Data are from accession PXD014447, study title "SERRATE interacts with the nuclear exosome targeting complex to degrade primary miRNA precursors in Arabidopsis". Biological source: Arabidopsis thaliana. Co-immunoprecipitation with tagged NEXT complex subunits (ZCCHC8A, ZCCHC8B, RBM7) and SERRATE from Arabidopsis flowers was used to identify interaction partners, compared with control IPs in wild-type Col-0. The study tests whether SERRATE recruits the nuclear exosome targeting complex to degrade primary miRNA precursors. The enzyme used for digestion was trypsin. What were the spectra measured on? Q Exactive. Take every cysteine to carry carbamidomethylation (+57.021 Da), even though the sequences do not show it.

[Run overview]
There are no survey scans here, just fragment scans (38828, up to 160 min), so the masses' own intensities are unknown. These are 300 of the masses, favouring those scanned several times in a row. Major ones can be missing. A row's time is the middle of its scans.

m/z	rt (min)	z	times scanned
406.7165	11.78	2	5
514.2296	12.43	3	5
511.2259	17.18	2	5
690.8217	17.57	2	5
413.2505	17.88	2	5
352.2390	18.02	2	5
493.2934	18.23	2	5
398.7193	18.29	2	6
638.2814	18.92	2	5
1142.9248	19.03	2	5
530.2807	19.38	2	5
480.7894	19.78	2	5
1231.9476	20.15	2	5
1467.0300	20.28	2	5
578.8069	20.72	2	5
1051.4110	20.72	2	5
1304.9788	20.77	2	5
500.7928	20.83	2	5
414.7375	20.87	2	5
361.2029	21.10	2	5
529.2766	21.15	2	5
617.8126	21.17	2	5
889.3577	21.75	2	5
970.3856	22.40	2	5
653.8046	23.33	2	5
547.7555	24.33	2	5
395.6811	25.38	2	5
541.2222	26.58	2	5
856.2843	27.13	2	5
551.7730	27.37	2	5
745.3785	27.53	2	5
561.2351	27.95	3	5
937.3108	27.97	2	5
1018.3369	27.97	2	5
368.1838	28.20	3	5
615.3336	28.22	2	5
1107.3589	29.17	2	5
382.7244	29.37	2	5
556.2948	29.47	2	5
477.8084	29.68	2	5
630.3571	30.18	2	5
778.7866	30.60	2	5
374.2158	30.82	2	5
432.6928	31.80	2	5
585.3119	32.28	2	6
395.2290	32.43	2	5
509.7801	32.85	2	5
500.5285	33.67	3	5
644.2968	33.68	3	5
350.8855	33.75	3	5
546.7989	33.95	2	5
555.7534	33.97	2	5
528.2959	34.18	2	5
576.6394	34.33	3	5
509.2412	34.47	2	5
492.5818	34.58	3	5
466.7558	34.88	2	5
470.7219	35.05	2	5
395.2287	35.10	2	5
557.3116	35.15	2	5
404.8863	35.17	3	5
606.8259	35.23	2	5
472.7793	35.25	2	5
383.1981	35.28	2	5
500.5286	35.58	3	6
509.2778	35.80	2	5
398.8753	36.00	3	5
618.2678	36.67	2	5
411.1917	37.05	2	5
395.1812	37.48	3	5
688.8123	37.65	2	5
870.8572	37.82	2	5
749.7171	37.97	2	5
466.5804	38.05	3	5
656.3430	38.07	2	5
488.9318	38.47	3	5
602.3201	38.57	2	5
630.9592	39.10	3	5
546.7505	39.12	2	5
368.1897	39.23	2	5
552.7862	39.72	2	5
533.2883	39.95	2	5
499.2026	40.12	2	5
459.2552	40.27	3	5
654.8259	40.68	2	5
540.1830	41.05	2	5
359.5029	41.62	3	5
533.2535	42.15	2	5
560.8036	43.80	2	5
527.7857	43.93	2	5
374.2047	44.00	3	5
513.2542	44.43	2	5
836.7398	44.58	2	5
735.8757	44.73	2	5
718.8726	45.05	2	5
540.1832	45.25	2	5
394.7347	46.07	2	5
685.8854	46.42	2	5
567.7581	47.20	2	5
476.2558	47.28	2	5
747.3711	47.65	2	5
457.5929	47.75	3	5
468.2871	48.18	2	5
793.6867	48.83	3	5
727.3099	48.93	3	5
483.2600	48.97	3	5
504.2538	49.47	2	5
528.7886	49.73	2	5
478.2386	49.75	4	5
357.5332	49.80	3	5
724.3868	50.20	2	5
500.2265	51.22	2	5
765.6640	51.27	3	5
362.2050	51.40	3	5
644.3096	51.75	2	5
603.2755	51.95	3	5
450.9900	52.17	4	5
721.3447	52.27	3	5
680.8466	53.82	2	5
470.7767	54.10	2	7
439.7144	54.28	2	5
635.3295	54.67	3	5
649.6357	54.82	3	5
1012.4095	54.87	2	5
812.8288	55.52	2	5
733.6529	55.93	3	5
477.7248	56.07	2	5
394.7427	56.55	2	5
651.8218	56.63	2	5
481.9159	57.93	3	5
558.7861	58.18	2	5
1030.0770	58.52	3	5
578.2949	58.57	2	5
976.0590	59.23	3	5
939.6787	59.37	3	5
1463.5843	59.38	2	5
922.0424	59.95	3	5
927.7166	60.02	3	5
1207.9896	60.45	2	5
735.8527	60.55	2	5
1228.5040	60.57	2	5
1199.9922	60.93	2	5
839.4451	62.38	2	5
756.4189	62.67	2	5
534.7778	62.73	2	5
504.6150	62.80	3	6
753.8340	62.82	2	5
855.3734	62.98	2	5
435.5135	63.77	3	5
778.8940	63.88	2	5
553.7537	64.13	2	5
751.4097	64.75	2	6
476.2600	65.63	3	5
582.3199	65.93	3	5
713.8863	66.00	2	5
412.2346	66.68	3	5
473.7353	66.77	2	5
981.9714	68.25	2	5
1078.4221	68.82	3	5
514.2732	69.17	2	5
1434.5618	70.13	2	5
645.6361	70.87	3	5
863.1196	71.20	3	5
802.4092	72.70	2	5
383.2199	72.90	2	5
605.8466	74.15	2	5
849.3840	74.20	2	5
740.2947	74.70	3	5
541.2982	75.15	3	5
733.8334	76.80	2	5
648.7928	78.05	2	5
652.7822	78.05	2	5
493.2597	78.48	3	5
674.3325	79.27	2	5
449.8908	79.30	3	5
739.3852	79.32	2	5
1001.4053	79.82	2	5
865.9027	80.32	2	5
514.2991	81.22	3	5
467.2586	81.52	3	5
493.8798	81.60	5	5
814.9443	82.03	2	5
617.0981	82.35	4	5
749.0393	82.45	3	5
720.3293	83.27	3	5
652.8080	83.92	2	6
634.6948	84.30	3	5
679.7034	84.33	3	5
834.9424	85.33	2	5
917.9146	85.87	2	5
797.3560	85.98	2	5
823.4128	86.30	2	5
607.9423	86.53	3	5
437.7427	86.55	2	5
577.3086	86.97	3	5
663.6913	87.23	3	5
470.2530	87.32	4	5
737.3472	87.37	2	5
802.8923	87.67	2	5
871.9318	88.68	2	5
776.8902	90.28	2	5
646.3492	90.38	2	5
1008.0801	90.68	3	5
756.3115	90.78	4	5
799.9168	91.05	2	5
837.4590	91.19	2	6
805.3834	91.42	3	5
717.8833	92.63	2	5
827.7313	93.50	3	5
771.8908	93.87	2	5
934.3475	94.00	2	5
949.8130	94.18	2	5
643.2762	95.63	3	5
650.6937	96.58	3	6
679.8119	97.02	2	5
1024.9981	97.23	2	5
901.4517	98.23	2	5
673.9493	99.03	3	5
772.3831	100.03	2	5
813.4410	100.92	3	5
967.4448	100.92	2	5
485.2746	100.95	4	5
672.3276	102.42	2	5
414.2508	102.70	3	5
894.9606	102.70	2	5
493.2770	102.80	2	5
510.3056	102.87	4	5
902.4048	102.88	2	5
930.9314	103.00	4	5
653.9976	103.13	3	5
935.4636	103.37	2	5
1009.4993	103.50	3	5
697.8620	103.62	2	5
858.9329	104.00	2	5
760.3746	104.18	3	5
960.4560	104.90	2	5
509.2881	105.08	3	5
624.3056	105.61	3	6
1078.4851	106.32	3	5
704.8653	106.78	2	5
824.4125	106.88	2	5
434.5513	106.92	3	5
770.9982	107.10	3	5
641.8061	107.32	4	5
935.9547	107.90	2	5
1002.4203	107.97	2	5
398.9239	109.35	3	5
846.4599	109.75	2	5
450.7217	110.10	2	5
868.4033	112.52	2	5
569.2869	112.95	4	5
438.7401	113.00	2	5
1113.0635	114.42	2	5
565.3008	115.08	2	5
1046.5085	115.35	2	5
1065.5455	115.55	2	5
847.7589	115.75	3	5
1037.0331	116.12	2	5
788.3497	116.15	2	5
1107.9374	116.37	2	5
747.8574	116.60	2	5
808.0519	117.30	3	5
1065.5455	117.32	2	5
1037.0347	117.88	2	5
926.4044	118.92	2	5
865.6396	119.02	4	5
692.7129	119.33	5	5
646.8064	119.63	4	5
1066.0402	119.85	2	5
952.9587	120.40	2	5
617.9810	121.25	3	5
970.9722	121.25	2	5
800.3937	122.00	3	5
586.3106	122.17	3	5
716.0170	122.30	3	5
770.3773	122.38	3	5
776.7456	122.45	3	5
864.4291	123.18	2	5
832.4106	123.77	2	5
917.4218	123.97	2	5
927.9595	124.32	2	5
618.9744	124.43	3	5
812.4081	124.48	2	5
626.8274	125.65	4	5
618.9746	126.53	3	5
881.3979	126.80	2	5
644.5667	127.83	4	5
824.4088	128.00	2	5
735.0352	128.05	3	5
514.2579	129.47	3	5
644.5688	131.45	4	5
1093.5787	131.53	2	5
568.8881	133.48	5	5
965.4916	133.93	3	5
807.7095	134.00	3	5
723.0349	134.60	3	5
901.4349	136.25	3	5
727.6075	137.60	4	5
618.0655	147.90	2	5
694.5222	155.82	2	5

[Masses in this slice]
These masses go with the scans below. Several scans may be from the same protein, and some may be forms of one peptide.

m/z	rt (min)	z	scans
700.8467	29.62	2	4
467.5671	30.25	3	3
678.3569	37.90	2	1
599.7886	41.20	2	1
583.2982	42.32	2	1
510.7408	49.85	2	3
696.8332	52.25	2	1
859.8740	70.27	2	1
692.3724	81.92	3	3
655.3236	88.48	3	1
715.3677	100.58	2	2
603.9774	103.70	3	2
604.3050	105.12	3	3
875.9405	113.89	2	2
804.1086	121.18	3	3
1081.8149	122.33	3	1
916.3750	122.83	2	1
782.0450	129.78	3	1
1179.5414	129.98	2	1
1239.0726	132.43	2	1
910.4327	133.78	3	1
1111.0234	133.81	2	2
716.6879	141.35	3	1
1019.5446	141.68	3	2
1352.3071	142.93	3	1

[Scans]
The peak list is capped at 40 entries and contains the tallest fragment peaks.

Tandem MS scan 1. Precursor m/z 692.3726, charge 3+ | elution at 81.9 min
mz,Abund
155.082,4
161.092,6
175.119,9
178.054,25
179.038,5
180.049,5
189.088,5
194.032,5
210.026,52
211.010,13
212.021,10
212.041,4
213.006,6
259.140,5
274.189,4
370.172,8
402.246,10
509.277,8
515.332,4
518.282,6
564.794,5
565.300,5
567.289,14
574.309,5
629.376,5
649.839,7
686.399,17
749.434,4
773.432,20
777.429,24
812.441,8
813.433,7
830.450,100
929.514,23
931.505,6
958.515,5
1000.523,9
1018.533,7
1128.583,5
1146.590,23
Candidate: TSGLAHPLPGSQVGSGNIQVR 0.99
From: Mediator of RNA polymerase II transcription subunit 16 (MED16, F4JGZ1)
Ion assignments: 175.119 [y1 +R], 274.189 [y2 +V], 402.246 [y3 +Q], 515.332 [y4 +I], 629.376 [y5 +N], 686.399 [y6 +G], 773.432 [y7 +S], 830.450 [y8 +G], 929.514 [y9 +V], 649.839 [y13²⁺], 189.088 [b2 +TS], 567.289 [b6], 777.429 [b8 +PL], 931.505 [b10 +PG], 1018.533 [b11 +S], 1146.590 [b12 +Q], 812.441 [y8-H2O], 813.433 [y8-NH3], 1000.523 [b11-H2O], 1128.583 [b12-H2O], 564.794 [b12-H2O²⁺], 161.092 [a2], 749.434 [a8], 155.082 [internal PG], 370.172 [internal PGSQ], 565.300 [b12-H2O²⁺ iso1]

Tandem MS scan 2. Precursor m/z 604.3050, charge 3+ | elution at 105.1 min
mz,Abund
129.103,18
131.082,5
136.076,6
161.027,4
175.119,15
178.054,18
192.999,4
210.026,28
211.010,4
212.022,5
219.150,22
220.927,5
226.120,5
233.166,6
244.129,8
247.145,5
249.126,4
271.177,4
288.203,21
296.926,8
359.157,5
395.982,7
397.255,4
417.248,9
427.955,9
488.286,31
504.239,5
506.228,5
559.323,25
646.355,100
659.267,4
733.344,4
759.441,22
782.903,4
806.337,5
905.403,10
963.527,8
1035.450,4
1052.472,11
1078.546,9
Candidate: VFDKDQN[+0.9840]GFISAAELR 0.98
From: Calmodulin-1 (CAM1, P0DH95) (or a close relative)
Ion assignments: 175.119 [y1 +R], 288.203 [y2 +L], 417.248 [y3 +E], 488.286 [y4 +A], 559.323 [y5 +A], 646.355 [y6 +S], 759.441 [y7 +I], 963.527 [y9 +GF], 1078.546 [y10 +N[+0.9840]], 247.145 [b2 +VF], 733.344 [b6], 905.403 [b8 +N[+0.9840]G], 1052.472 [b9 +F], 271.177 [y2-NH3], 1035.450 [b9-NH3], 219.150 [a2], 244.129 [internal DK], 359.157 [internal DKD], 506.228 [internal FDKD]

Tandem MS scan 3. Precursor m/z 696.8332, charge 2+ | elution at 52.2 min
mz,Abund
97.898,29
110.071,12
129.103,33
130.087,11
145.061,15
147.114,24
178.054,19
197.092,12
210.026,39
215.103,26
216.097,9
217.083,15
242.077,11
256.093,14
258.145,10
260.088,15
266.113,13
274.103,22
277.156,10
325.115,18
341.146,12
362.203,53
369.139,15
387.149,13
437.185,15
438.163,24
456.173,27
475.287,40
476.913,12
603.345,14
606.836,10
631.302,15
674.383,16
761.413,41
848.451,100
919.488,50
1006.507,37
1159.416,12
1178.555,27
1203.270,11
Candidate: KEESNGEGSLSQK 0.70
From: Protein KINESIN LIGHT CHAIN-RELATED 2 (KLCR2, Q9LII8), if the peptide is right
Ion assignments: 147.114 [y1 +K], 362.203 [y3 +SQ], 475.287 [y4 +L], 258.145 [b2 +KE], 129.103 [y1-H2O], 130.087 [y1-NH3]

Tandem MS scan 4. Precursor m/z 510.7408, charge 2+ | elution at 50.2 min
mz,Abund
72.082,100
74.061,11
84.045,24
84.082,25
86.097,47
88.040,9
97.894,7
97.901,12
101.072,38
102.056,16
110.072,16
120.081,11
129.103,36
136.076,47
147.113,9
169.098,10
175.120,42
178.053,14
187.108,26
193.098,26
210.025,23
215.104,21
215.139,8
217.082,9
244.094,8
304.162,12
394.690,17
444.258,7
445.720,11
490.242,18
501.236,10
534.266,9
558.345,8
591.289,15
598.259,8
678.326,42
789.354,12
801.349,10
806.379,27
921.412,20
Candidate: VDQSTWER 0.99
From: Mediator of RNA polymerase II transcription subunit 16 (MED16, F4JGZ1)
Ion assignments: 175.120 [y1 +R], 304.162 [y2 +E], 490.242 [y3 +W], 591.289 [y4 +T], 678.326 [y5 +S], 806.379 [y6 +Q], 921.412 [y7 +D], 215.104 [b2 +VD], 789.354 [y6-NH3], 394.690 [y6-H2O²⁺], 187.108 [a2], 244.094 [internal DQ], 72.082 [Imm-V], 74.061 [Imm-T], 84.045 [Imm-E-H2O], 88.040 [Imm-D], 101.072 [Imm-Q], 102.056 [Imm-E]

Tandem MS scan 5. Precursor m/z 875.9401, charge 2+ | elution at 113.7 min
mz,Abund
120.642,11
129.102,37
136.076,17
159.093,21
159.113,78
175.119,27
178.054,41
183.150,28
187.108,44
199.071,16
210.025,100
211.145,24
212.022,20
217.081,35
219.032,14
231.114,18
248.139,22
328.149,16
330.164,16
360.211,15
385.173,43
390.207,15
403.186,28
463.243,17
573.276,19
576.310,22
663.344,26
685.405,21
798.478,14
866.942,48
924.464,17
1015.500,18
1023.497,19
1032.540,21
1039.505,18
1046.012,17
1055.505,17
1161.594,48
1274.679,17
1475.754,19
Candidate: QFSNIEQQLSSVTNR 0.99
From: Mediator of RNA polymerase II transcription subunit 12 (MED12, H3K2Y6)
Ion assignments: 175.119 [y1 +R], 390.207 [y3 +TN], 576.310 [y5 +SV], 663.344 [y6 +S], 1032.540 [y9 +QQL], 1161.594 [y10 +E], 1274.679 [y11 +I], 1475.754 [y13 +SN], 1015.500 [y9-NH3], 573.276 [b5-NH3], 248.139 [a2], 866.942 [precursor-H2O²⁺]

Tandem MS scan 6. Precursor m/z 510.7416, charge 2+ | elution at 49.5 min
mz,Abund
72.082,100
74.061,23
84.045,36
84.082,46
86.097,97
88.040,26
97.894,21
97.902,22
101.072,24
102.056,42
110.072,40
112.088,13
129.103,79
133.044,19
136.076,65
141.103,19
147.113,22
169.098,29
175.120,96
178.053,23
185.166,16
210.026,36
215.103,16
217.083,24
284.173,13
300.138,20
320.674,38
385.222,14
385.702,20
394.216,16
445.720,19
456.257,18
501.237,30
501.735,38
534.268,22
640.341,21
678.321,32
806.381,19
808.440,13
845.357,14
Same precursor as scan 4. Recurring here: scan 4's b2, y1, y5 and y6.
Candidate: VDQSTWER 0.90
From: Mediator of RNA polymerase II transcription subunit 16 (MED16, F4JGZ1)
Ion assignments: 175.120 [y1 +R], 678.321 [y5], 806.381 [y6 +Q], 215.103 [b2 +VD], 501.735 [precursor-H2O²⁺], 72.082 [Imm-V], 74.061 [Imm-T], 84.045 [Imm-E-H2O], 88.040 [Imm-D], 101.072 [Imm-Q], 102.056 [Imm-E], 112.088 [Imm-R-NH3]

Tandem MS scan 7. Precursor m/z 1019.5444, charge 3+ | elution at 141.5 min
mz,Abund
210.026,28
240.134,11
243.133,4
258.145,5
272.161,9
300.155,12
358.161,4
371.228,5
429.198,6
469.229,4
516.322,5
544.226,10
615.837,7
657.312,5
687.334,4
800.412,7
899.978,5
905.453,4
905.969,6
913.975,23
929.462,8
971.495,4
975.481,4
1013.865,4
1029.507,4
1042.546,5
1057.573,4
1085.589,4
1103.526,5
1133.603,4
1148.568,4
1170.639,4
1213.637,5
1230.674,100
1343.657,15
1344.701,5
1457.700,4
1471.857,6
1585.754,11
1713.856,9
Candidate: [+42.0106]-SGLEDIKNETVDLEKIPIEEVFQQLK 0.90
From: ATPase 1, plasma membrane-type (AHA1, P20649)
Ion assignments: 516.322 [y4], 1230.674 [y10], 615.837 [y10²⁺], 1471.857 [y12 +KI], 300.155 [b3 +[+42.0106]-SGL], 429.198 [b4 +E], 544.226 [b5 +D], 657.312 [b6 +I], 1585.754 [b14], 1713.856 [b15 +K], 913.975 [b16²⁺ +I], 371.228 [y3-NH3], 1213.637 [y10-NH3], 905.453 [b16-NH3²⁺], 272.161 [a3], 1013.865 [precursor-NH3³⁺], 240.134 [internal EK-H2O], 243.133 [internal LE], 258.145 [internal EK], 358.161 [internal LED], 469.229 [internal PIEE]

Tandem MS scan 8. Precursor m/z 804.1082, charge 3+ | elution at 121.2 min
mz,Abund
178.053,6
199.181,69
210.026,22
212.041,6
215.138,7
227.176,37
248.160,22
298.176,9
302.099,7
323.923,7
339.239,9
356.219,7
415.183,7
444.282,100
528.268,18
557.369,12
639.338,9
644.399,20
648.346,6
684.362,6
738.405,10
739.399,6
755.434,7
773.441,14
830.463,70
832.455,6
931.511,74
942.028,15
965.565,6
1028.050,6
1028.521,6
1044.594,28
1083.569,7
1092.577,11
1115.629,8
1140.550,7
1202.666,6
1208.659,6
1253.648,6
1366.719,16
Candidate: LLEGDPLKVDQSALTGESLPVTK 0.99
From: ATPase 1, plasma membrane-type (AHA1, P20649) (or a close relative)
Ion assignments: 248.160 [y2 +TK], 444.282 [y4 +PV], 557.369 [y5 +L], 644.399 [y6 +S], 773.441 [y7 +E], 830.463 [y8 +G], 931.511 [y9 +T], 1044.594 [y10 +L], 1115.629 [y11 +A], 1202.666 [y12 +S], 942.028 [y18²⁺], 1028.050 [y20²⁺ +GD], 1092.577 [y21²⁺ +E], 227.176 [b2 +LL], 356.219 [b3 +E], 528.268 [b5 +GD], 738.405 [b7 +PL], 965.565 [b9 +KV], 1208.659 [b11 +DQ], 648.346 [b12²⁺ +S], 1366.719 [b13 +A], 755.434 [y7-H2O], 1083.569 [y21-H2O²⁺], 639.338 [b12-H2O²⁺], 199.181 [a2], 215.138 [internal LT], 298.176 [internal SLP], 302.099 [internal EGD], 339.239 [internal PLK], 415.183 [internal LEGD]

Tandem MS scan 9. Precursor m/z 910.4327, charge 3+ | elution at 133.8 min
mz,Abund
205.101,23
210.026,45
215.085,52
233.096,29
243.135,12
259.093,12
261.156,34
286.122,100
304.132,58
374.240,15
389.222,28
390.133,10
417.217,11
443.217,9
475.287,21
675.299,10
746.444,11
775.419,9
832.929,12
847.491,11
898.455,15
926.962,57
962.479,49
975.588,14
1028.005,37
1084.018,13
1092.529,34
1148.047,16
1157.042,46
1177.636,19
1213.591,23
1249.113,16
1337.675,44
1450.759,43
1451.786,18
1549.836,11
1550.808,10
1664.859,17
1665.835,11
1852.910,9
Candidate: MTAIEEMAGMDVLCSDKTGTLTLNK 0.99
From: ATPase 1, plasma membrane-type (AHA1, P20649) (or a close relative)
Ion assignments: 261.156 [y2 +NK], 374.240 [y3 +L], 475.287 [y4 +T], 746.444 [y7 +GTL], 847.491 [y8 +T], 975.588 [y9 +K], 1177.636 [y11 +SD], 1337.675 [y12 +C], 1450.759 [y13 +L], 1549.836 [y14 +V], 775.419 [y14²⁺], 1664.859 [y15 +D], 832.929 [y15²⁺], 898.455 [y16²⁺ +M], 1852.910 [y17 +G], 926.962 [y17²⁺], 962.479 [y18²⁺ +A], 1028.005 [y19²⁺ +M], 1092.529 [y20²⁺ +E], 1157.042 [y21²⁺ +E], 1213.591 [y22²⁺ +I], 1249.113 [y23²⁺ +A], 233.096 [b2 +MT], 304.132 [b3 +A], 417.217 [b4 +I], 675.299 [b6 +EE], 1084.018 [y20-NH3²⁺], 1148.047 [y21-H2O²⁺], 215.085 [b2-H2O], 286.122 [b3-H2O], 205.101 [a2], 389.222 [a4], 243.135 [internal IE], 259.093 [internal EE], 390.133 [internal EEM], 443.217 [internal AIEE]

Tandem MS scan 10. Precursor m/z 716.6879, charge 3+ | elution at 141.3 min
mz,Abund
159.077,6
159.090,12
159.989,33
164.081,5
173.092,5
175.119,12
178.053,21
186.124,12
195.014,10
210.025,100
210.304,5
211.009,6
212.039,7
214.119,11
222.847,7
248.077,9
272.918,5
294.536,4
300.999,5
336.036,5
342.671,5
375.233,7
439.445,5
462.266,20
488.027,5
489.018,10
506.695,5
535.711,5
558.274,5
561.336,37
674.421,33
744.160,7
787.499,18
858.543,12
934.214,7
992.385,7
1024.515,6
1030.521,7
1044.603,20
Candidate: NVENNMCEIGEAILVSSLR 0.99
From: Mediator of RNA polymerase II transcription subunit 12 (MED12, H3K2Y6)
Ion assignments: 175.119 [y1 +R], 375.233 [y3 +SL], 462.266 [y4 +S], 561.336 [y5 +V], 674.421 [y6 +L], 787.499 [y7 +I], 858.543 [y8 +A], 1044.603 [y10 +GE], 214.119 [b2 +NV], 186.124 [a2]

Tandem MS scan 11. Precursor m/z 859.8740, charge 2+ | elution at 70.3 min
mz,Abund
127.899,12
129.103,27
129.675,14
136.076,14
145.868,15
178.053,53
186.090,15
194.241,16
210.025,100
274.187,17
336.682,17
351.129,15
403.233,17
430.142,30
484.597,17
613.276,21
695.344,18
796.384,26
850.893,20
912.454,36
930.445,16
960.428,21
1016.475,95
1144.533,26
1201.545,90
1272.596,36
Candidate: MGSGNAGQGYTYEEVR 0.99
From: Mediator of RNA polymerase II transcription subunit 16 (MED16, F4JGZ1)
Ion assignments: 274.187 [y2 +VR], 403.233 [y3 +E], 695.344 [y5 +YE], 796.384 [y6 +T], 1016.475 [y8 +GY], 1144.533 [y9 +Q], 1201.545 [y10 +G], 1272.596 [y11 +A], 430.142 [b5-NH3], 186.090 [internal NA], 136.076 [Imm-Y]

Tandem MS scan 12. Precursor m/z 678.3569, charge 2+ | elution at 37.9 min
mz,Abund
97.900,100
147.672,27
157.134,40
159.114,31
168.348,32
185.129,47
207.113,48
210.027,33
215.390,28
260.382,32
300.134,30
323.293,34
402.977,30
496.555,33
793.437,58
Candidate: IASAGYPQHNVAK 0.60
From: Mediator of RNA polymerase II transcription subunit 12 (MED12, H3K2Y6), if the peptide is right
Ion assignments: 793.437 [y7], 185.129 [b2 +IA], 157.134 [a2]

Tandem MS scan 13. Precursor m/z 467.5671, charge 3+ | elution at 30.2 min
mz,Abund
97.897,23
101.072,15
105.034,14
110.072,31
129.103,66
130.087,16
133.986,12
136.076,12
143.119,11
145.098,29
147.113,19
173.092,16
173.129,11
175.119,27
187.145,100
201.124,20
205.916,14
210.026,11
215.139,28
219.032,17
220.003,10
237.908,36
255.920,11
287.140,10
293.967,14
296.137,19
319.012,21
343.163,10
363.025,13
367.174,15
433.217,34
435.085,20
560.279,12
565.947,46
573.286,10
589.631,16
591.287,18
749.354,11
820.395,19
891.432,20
Candidate: TLASHAASAGTGSNR 0.99
From: Mediator of RNA polymerase II transcription subunit 16 (MED16, F4JGZ1)
Ion assignments: 175.119 [y1 +R], 433.217 [y4 +GSN], 591.287 [y6 +GT], 749.354 [y8 +SA], 820.395 [y9 +A], 891.432 [y10 +A], 215.139 [b2 +TL], 287.140 [y6-H2O²⁺], 187.145 [a2], 296.137 [internal ASH], 367.174 [internal ASHA], 110.072 [Imm-H]

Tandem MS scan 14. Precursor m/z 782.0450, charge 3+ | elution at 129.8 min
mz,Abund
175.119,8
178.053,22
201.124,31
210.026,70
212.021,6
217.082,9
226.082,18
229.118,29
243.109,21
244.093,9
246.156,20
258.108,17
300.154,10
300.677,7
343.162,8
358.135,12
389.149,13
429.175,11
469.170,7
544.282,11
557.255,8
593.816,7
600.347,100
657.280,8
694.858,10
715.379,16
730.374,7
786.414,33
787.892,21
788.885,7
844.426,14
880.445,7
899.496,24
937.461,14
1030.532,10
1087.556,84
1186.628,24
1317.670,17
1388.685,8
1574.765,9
Candidate: VENQDAIDAAMVGMLADPKEAR 0.99
From: ATPase 1, plasma membrane-type (AHA1, P20649) (or a close relative)
Ion assignments: 175.119 [y1 +R], 246.156 [y2 +A], 600.347 [y5 +PKE], 300.677 [y5²⁺], 715.379 [y6 +D], 786.414 [y7 +A], 899.496 [y8 +L], 1030.532 [y9 +M], 1087.556 [y10 +G], 544.282 [y10²⁺], 1186.628 [y11 +V], 593.816 [y11²⁺], 1317.670 [y12 +M], 694.858 [y13²⁺ +A], 730.374 [y14²⁺ +A], 1574.765 [y15 +D], 787.892 [y15²⁺], 844.426 [y16²⁺ +I], 937.461 [y18²⁺ +DA], 229.118 [b2 +VE], 343.162 [b3 +N], 657.280 [b6 +QDA], 201.124 [a2], 226.082 [internal EN-H2O], 243.109 [internal NQ], 244.093 [internal EN], 258.108 [internal DAA], 300.154 [internal DAI], 358.135 [internal NQD], 389.149 [internal DAAM], 429.175 [internal NQDA]

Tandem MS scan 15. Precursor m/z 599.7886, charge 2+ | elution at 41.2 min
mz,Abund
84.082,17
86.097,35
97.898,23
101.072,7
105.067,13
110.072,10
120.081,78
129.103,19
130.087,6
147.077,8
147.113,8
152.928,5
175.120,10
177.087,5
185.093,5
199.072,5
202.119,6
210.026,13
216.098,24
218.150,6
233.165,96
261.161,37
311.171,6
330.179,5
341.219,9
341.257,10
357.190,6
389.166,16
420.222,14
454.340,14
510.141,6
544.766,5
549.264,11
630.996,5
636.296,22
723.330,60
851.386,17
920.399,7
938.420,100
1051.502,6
Candidate: FLSQSSESSAR 0.99
From: Mediator of RNA polymerase II transcription subunit 16 (MED16, F4JGZ1)
Ion assignments: 175.120 [y1 +R], 420.222 [y4 +SSA], 549.264 [y5 +E], 636.296 [y6 +S], 723.330 [y7 +S], 851.386 [y8 +Q], 938.420 [y9 +S], 1051.502 [y10 +L], 261.161 [b2 +FL], 330.179 [b3-H2O], 233.165 [a2], 216.098 [internal SQ], 86.097 [Imm-L/I], 101.072 [Imm-Q], 120.081 [Imm-F]

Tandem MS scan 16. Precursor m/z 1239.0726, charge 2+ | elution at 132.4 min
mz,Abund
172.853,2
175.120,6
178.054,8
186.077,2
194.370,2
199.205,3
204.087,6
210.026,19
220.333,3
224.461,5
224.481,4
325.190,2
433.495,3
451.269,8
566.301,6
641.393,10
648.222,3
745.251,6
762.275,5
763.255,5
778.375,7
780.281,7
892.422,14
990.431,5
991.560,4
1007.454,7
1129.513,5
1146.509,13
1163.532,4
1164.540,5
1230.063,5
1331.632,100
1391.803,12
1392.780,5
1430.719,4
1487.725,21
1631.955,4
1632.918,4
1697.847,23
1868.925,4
Candidate: SGN[+0.9840]GEYGNPLGVPAGVDNPDDYLR 0.90
From: Mediator of RNA polymerase II transcription subunit 12 (MED12, H3K2Y6)
Ion assignments: 175.120 [y1 +R], 451.269 [y3 +YL], 566.301 [y4 +D], 778.375 [y6 +PD], 892.422 [y7 +N], 1007.454 [y8 +D], 1163.532 [y10 +GV], 1331.632 [y12 +PA], 1430.719 [y13 +V], 1487.725 [y14 +G], 1697.847 [y16 +PL], 1868.925 [y18 +GN], 780.281 [b8], 990.431 [b10 +PL], 1146.509 [b12 +GV], 648.222 [b7-H2O], 762.275 [b8-H2O], 763.255 [b8-NH3], 1230.063 [precursor-H2O²⁺], 325.190 [internal NPL], 1164.540 [y10 iso1]

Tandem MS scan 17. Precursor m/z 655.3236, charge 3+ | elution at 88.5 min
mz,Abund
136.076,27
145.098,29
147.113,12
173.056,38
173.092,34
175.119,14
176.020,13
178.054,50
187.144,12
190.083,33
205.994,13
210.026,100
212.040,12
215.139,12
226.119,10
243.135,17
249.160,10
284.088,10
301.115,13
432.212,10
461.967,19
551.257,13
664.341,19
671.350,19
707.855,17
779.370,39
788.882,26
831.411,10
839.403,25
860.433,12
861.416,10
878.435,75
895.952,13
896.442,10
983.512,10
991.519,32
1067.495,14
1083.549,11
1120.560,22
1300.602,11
Candidate: TALTYIDSDGNWHRVSK with an M+1 precursor 0.85
From: ATPase 1, plasma membrane-type (AHA1, P20649)
Ion assignments: 147.113 [y1 +K], 983.512 [y8], 1300.602 [y11 +DSD], 788.882 [y13²⁺ +YI], 839.403 [y14²⁺ +T], 895.952 [y15²⁺ +L], 173.092 [b2 +TA], 145.098 [a2], 136.076 [Imm-Y]

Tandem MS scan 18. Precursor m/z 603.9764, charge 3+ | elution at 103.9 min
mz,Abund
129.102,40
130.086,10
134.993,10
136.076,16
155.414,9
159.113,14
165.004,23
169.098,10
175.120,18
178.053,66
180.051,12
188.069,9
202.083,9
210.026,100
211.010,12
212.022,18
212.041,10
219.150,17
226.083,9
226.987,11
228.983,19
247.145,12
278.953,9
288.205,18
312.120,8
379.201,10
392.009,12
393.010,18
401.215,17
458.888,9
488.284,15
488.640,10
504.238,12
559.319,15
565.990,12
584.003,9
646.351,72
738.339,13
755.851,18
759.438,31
Relative to scan 2, the neutral mass is about 0.99 Da lighter. The peaks in common include scan 2's b2, y1, y2, y4, y5, y6 and y7.
Candidate: VFDKDQNGFISAAELR 0.90
From: Calmodulin-1 (CAM1, P0DH95) (or a close relative)
Ion assignments: 175.120 [y1 +R], 288.205 [y2 +L], 488.284 [y4 +AE], 559.319 [y5 +A], 646.351 [y6 +S], 759.438 [y7 +I], 247.145 [b2 +VF], 219.150 [a2]

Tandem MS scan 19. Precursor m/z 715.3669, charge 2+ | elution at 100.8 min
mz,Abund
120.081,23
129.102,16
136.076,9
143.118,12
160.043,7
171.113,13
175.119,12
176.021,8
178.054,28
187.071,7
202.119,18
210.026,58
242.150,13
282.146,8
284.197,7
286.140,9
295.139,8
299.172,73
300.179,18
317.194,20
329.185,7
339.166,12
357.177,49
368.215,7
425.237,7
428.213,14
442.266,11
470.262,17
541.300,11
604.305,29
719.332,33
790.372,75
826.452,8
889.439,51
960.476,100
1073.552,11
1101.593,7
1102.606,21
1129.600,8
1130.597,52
Candidate: ADIGIAVADATDAAR 0.99
From: ATPase 1, plasma membrane-type (AHA1, P20649) (or a close relative)
Ion assignments: 175.119 [y1 +R], 317.194 [y3 +AA], 604.305 [y6 +ATD], 719.332 [y7 +D], 790.372 [y8 +A], 889.439 [y9 +V], 960.476 [y10 +A], 1073.552 [y11 +I], 187.071 [b2 +AD], 357.177 [b4 +IG], 470.262 [b5 +I], 541.300 [b6 +A], 282.146 [b3-H2O], 339.166 [b4-H2O], 329.185 [a4], 442.266 [a5], 143.118 [internal IG-CO], 171.113 [internal IG], 242.150 [internal GIA], 284.197 [internal IGI], 286.140 [internal DIG]

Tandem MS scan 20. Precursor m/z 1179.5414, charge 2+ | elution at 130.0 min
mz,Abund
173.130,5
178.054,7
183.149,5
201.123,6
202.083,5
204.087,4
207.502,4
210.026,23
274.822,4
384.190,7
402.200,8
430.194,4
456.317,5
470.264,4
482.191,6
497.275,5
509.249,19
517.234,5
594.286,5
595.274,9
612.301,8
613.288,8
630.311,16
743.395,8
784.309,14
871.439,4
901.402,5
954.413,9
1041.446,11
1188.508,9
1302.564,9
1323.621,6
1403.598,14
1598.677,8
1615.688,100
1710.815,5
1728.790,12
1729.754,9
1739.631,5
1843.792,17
Candidate: LSNSLDLPDTNFSGICDGYNR 0.99
From: Mediator of RNA polymerase II transcription subunit 16 (MED16, F4JGZ1)
Ion assignments: 509.249 [y4], 784.309 [y6 +CD], 954.413 [y8 +GI], 1041.446 [y9 +S], 1188.508 [y10 +F], 1302.564 [y11 +N], 1403.598 [y12 +T], 1615.688 [y14 +PD], 1728.790 [y15 +L], 1843.792 [y16 +D], 201.123 [b2 +LS], 402.200 [b4 +NS], 630.311 [b6 +LD], 743.395 [b7 +L], 1598.677 [y14-NH3], 384.190 [b4-H2O], 497.275 [b5-H2O], 612.301 [b6-H2O], 613.288 [b6-NH3], 173.130 [a2], 202.083 [internal SN], 430.194 [internal NSLD]

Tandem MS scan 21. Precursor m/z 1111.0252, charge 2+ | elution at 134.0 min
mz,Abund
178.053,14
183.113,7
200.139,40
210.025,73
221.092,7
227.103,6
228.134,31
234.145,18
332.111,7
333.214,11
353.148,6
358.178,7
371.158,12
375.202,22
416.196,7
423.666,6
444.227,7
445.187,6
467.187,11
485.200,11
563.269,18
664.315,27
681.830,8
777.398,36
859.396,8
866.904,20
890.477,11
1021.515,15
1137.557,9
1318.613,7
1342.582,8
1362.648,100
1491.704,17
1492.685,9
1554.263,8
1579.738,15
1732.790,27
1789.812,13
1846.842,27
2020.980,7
Candidate: NLFGGPGSEPEDMILTDDVSK 0.99
From: Mediator of RNA polymerase II transcription subunit 16 (MED16, F4JGZ1)
Ion assignments: 234.145 [y2 +SK], 333.214 [y3 +V], 563.269 [y5 +DD], 664.315 [y6 +T], 777.398 [y7 +L], 890.477 [y8 +I], 1021.515 [y9 +M], 1362.648 [y12 +PED], 681.830 [y12²⁺], 1491.704 [y13 +E], 1732.790 [y16 +PGS], 866.904 [y16²⁺], 1789.812 [y17 +G], 1846.842 [y18 +G], 228.134 [b2 +NL], 375.202 [b3 +F], 859.396 [b9], 358.178 [b3-NH3], 200.139 [a2], 227.103 [internal EP], 332.111 [internal TDD], 371.158 [internal PGSE]

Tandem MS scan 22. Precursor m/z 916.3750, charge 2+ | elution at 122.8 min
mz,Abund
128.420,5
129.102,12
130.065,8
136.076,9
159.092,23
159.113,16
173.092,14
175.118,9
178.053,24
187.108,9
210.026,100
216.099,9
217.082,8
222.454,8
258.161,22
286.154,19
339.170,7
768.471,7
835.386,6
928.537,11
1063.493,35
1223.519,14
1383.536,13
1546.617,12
Candidate: WVYCCPMCGGTWVR 0.90
From: Mediator of RNA polymerase II transcription subunit 16 (MED16, F4JGZ1)
Ion assignments: 175.118 [y1 +R], 835.386 [y7], 1063.493 [y9 +PM], 1223.519 [y10 +C], 1383.536 [y11 +C], 1546.617 [y12 +Y], 286.154 [b2 +WV], 258.161 [a2], 216.099 [internal GGT], 136.076 [Imm-Y], 159.092 [Imm-W]

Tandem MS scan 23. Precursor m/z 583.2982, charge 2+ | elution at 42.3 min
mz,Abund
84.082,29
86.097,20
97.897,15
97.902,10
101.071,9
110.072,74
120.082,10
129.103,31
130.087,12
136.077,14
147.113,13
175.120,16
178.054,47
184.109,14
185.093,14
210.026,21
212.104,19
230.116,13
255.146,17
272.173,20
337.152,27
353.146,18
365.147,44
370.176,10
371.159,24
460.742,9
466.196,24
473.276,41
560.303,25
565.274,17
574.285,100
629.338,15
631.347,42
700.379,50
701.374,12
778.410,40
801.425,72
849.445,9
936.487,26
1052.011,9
Candidate: QTSAFASPGATK 0.99
From: Mediator of RNA polymerase II transcription subunit 16 (MED16, F4JGZ1)
Ion assignments: 147.113 [y1 +K], 473.276 [y5], 560.303 [y6 +S], 631.347 [y7 +A], 778.410 [y8 +F], 849.445 [y9 +A], 936.487 [y10 +S], 230.116 [b2 +QT], 129.103 [y1-H2O], 130.087 [y1-NH3], 212.104 [b2-H2O], 370.176 [b4-H2O], 371.159 [b4-NH3], 101.071 [a1], 574.285 [precursor-H2O²⁺], 84.082 [Imm-K-NH3], 120.082 [Imm-F]

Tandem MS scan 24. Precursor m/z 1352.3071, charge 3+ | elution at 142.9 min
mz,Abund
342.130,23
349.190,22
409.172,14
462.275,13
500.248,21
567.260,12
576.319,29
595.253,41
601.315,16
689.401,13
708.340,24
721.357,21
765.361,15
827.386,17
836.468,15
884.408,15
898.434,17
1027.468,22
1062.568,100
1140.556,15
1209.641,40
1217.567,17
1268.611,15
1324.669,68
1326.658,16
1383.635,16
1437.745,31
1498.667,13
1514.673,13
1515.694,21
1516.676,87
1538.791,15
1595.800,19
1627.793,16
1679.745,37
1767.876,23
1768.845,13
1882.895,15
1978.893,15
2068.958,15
Candidate: SLGQNPTEAELQDM[+15.9949]INEVDADGN[+0.9840]GTIDFPEFLNLMAK with an M+1 precursor 0.85
From: Calmodulin-1 (CAM1, P0DH95)
Ion assignments: 349.190 [y3 +MAK], 462.275 [y4 +L], 576.319 [y5 +N], 689.401 [y6 +L], 836.468 [y7 +F], 1062.568 [y9 +PE], 1209.641 [y10 +F], 1324.669 [y11 +D], 1437.745 [y12 +I], 1538.791 [y13 +T], 1595.800 [y14 +G], 1767.876 [y16 +GN[+0.9840]], 1882.895 [y17 +D], 2068.958 [y19 +DA], 500.248 [b5], 827.386 [b8 +PTE], 898.434 [b9 +A], 1027.468 [b10 +E], 1140.556 [b11 +L], 1268.611 [b12 +Q], 1383.635 [b13 +D]

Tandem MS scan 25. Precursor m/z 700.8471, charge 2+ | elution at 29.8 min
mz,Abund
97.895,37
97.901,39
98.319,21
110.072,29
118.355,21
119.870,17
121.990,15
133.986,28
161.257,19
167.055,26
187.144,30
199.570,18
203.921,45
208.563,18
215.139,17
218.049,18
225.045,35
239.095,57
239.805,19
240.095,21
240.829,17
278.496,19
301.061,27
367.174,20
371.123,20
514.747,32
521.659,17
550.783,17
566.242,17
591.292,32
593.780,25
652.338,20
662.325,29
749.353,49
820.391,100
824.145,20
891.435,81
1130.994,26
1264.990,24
Same neutral mass as scan 13, in a different charge state and at about the same time. Shared peaks include scan 13's b2, y6, y8, y9 and y10.
Candidate: TLASHAASAGTGSNR 0.99
From: Mediator of RNA polymerase II transcription subunit 16 (MED16, F4JGZ1)
Ion assignments: 591.292 [y6], 662.325 [y7 +A], 749.353 [y8 +S], 820.391 [y9 +A], 891.435 [y10 +A], 514.747 [y11²⁺ +H], 593.780 [y13²⁺ +AS], 215.139 [b2 +TL], 652.338 [b7], 187.144 [a2], 367.174 [internal ASHA], 110.072 [Imm-H]

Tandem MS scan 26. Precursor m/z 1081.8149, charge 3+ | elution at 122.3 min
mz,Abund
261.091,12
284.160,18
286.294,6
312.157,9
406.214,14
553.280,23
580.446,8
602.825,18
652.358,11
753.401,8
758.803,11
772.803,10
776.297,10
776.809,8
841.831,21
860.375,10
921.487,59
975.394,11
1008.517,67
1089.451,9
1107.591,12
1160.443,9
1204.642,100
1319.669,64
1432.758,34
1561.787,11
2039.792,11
Candidate: SVDGEKEDDNSSSSNMEIDPVSPATVFCVK 0.99
From: Mediator of RNA polymerase II transcription subunit 16 (MED16, F4JGZ1)
Ion assignments: 406.214 [y3 +CVK], 553.280 [y4 +F], 652.358 [y5 +V], 753.401 [y6 +T], 921.487 [y8 +PA], 1008.517 [y9 +S], 1107.591 [y10 +V], 1204.642 [y11 +P], 602.825 [y11²⁺], 1319.669 [y12 +D], 1432.758 [y13 +I], 1561.787 [y14 +E], 860.375 [b8], 975.394 [b9 +D], 1089.451 [b10 +N], 776.297 [b15²⁺], 841.831 [b16²⁺ +M], 2039.792 [b19 +EID], 261.091 [internal ME], 284.160 [internal PVS], 312.157 [internal DPV]

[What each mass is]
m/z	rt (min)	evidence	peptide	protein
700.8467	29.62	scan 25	TLASHAASAGTGSNR	MED16
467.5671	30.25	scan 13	TLASHAASAGTGSNR	MED16
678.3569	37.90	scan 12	IASAGYPQHNVAK (uncertain)	MED12, if the peptide is right
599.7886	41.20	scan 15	FLSQSSESSAR	MED16
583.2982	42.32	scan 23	QTSAFASPGATK	MED16
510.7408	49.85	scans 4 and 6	VDQSTWER	MED16
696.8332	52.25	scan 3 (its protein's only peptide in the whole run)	KEESNGEGSLSQK (uncertain)	KLCR2, if the peptide is right (rests on one peptide)
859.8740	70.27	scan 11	MGSGNAGQGYTYEEVR	MED16
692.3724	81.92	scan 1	TSGLAHPLPGSQVGSGNIQVR	MED16
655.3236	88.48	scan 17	TALTYIDSDGNWHRVSK with an M+1 precursor	AHA1
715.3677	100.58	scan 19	ADIGIAVADATDAAR	AHA1 (or a close relative)
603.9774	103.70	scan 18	VFDKDQNGFISAAELR	CAM1 (or a close relative)
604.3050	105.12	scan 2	VFDKDQN[+0.9840]GFISAAELR	CAM1 (or a close relative)
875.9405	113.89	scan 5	QFSNIEQQLSSVTNR	MED12
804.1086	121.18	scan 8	LLEGDPLKVDQSALTGESLPVTK	AHA1 (or a close relative)
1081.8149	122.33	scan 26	SVDGEKEDDNSSSSNMEIDPVSPATVFCVK	MED16
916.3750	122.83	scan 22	WVYCCPMCGGTWVR	MED16
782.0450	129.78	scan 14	VENQDAIDAAMVGMLADPKEAR	AHA1 (or a close relative)
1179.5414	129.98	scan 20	LSNSLDLPDTNFSGICDGYNR	MED16
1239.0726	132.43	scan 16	SGN[+0.9840]GEYGNPLGVPAGVDNPDDYLR	MED12
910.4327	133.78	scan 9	MTAIEEMAGMDVLCSDKTGTLTLNK	AHA1 (or a close relative)
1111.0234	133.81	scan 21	NLFGGPGSEPEDMILTDDVSK	MED16
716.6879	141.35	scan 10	NVENNMCEIGEAILVSSLR	MED12
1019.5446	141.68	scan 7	[+42.0106]-SGLEDIKNETVDLEKIPIEEVFQQLK	AHA1
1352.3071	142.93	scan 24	SLGQNPTEAELQDM[+15.9949]INEVDADGN[+0.9840]GTIDFPEFLNLMAK with an M+1 precursor	CAM1

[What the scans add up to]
- Scans 1, 4, 6, 11, 13, 15, 20, 21, 22, 23, 25 and 26: 10 peptides of Mediator of RNA polymerase II transcription subunit 16 (MED16, F4JGZ1). These scans cover residues 62-91, 259-269, 661-668, 832-846, 1032-1047, 1060-1080, 1135-1176, 1237-1248 and 1263-1276 of its 1278 residues.
- Scans 2, 18 and 24: 2 peptides of Calmodulin-1 (CAM1, P0DH95). These scans cover residues 39-75 and 92-107 of its 149 residues. 1 of the peptides could also come from a close relative.
- Scans 5, 10 and 16: 3 peptides of Mediator of RNA polymerase II transcription subunit 12 (MED12, H3K2Y6). These scans cover residues 1091-1109, 1188-1211 and 1891-1905 of its 2235 residues. Scan 12 may belong here too.
- Scans 7, 8, 9, 14, 17 and 19: 6 peptides of ATPase 1, plasma membrane-type (AHA1, P20649). These scans cover residues 2-27, 168-190, 314-338, 368-389, 407-423 and 599-613 of its 949 residues. 4 of the peptides could also come from a close relative.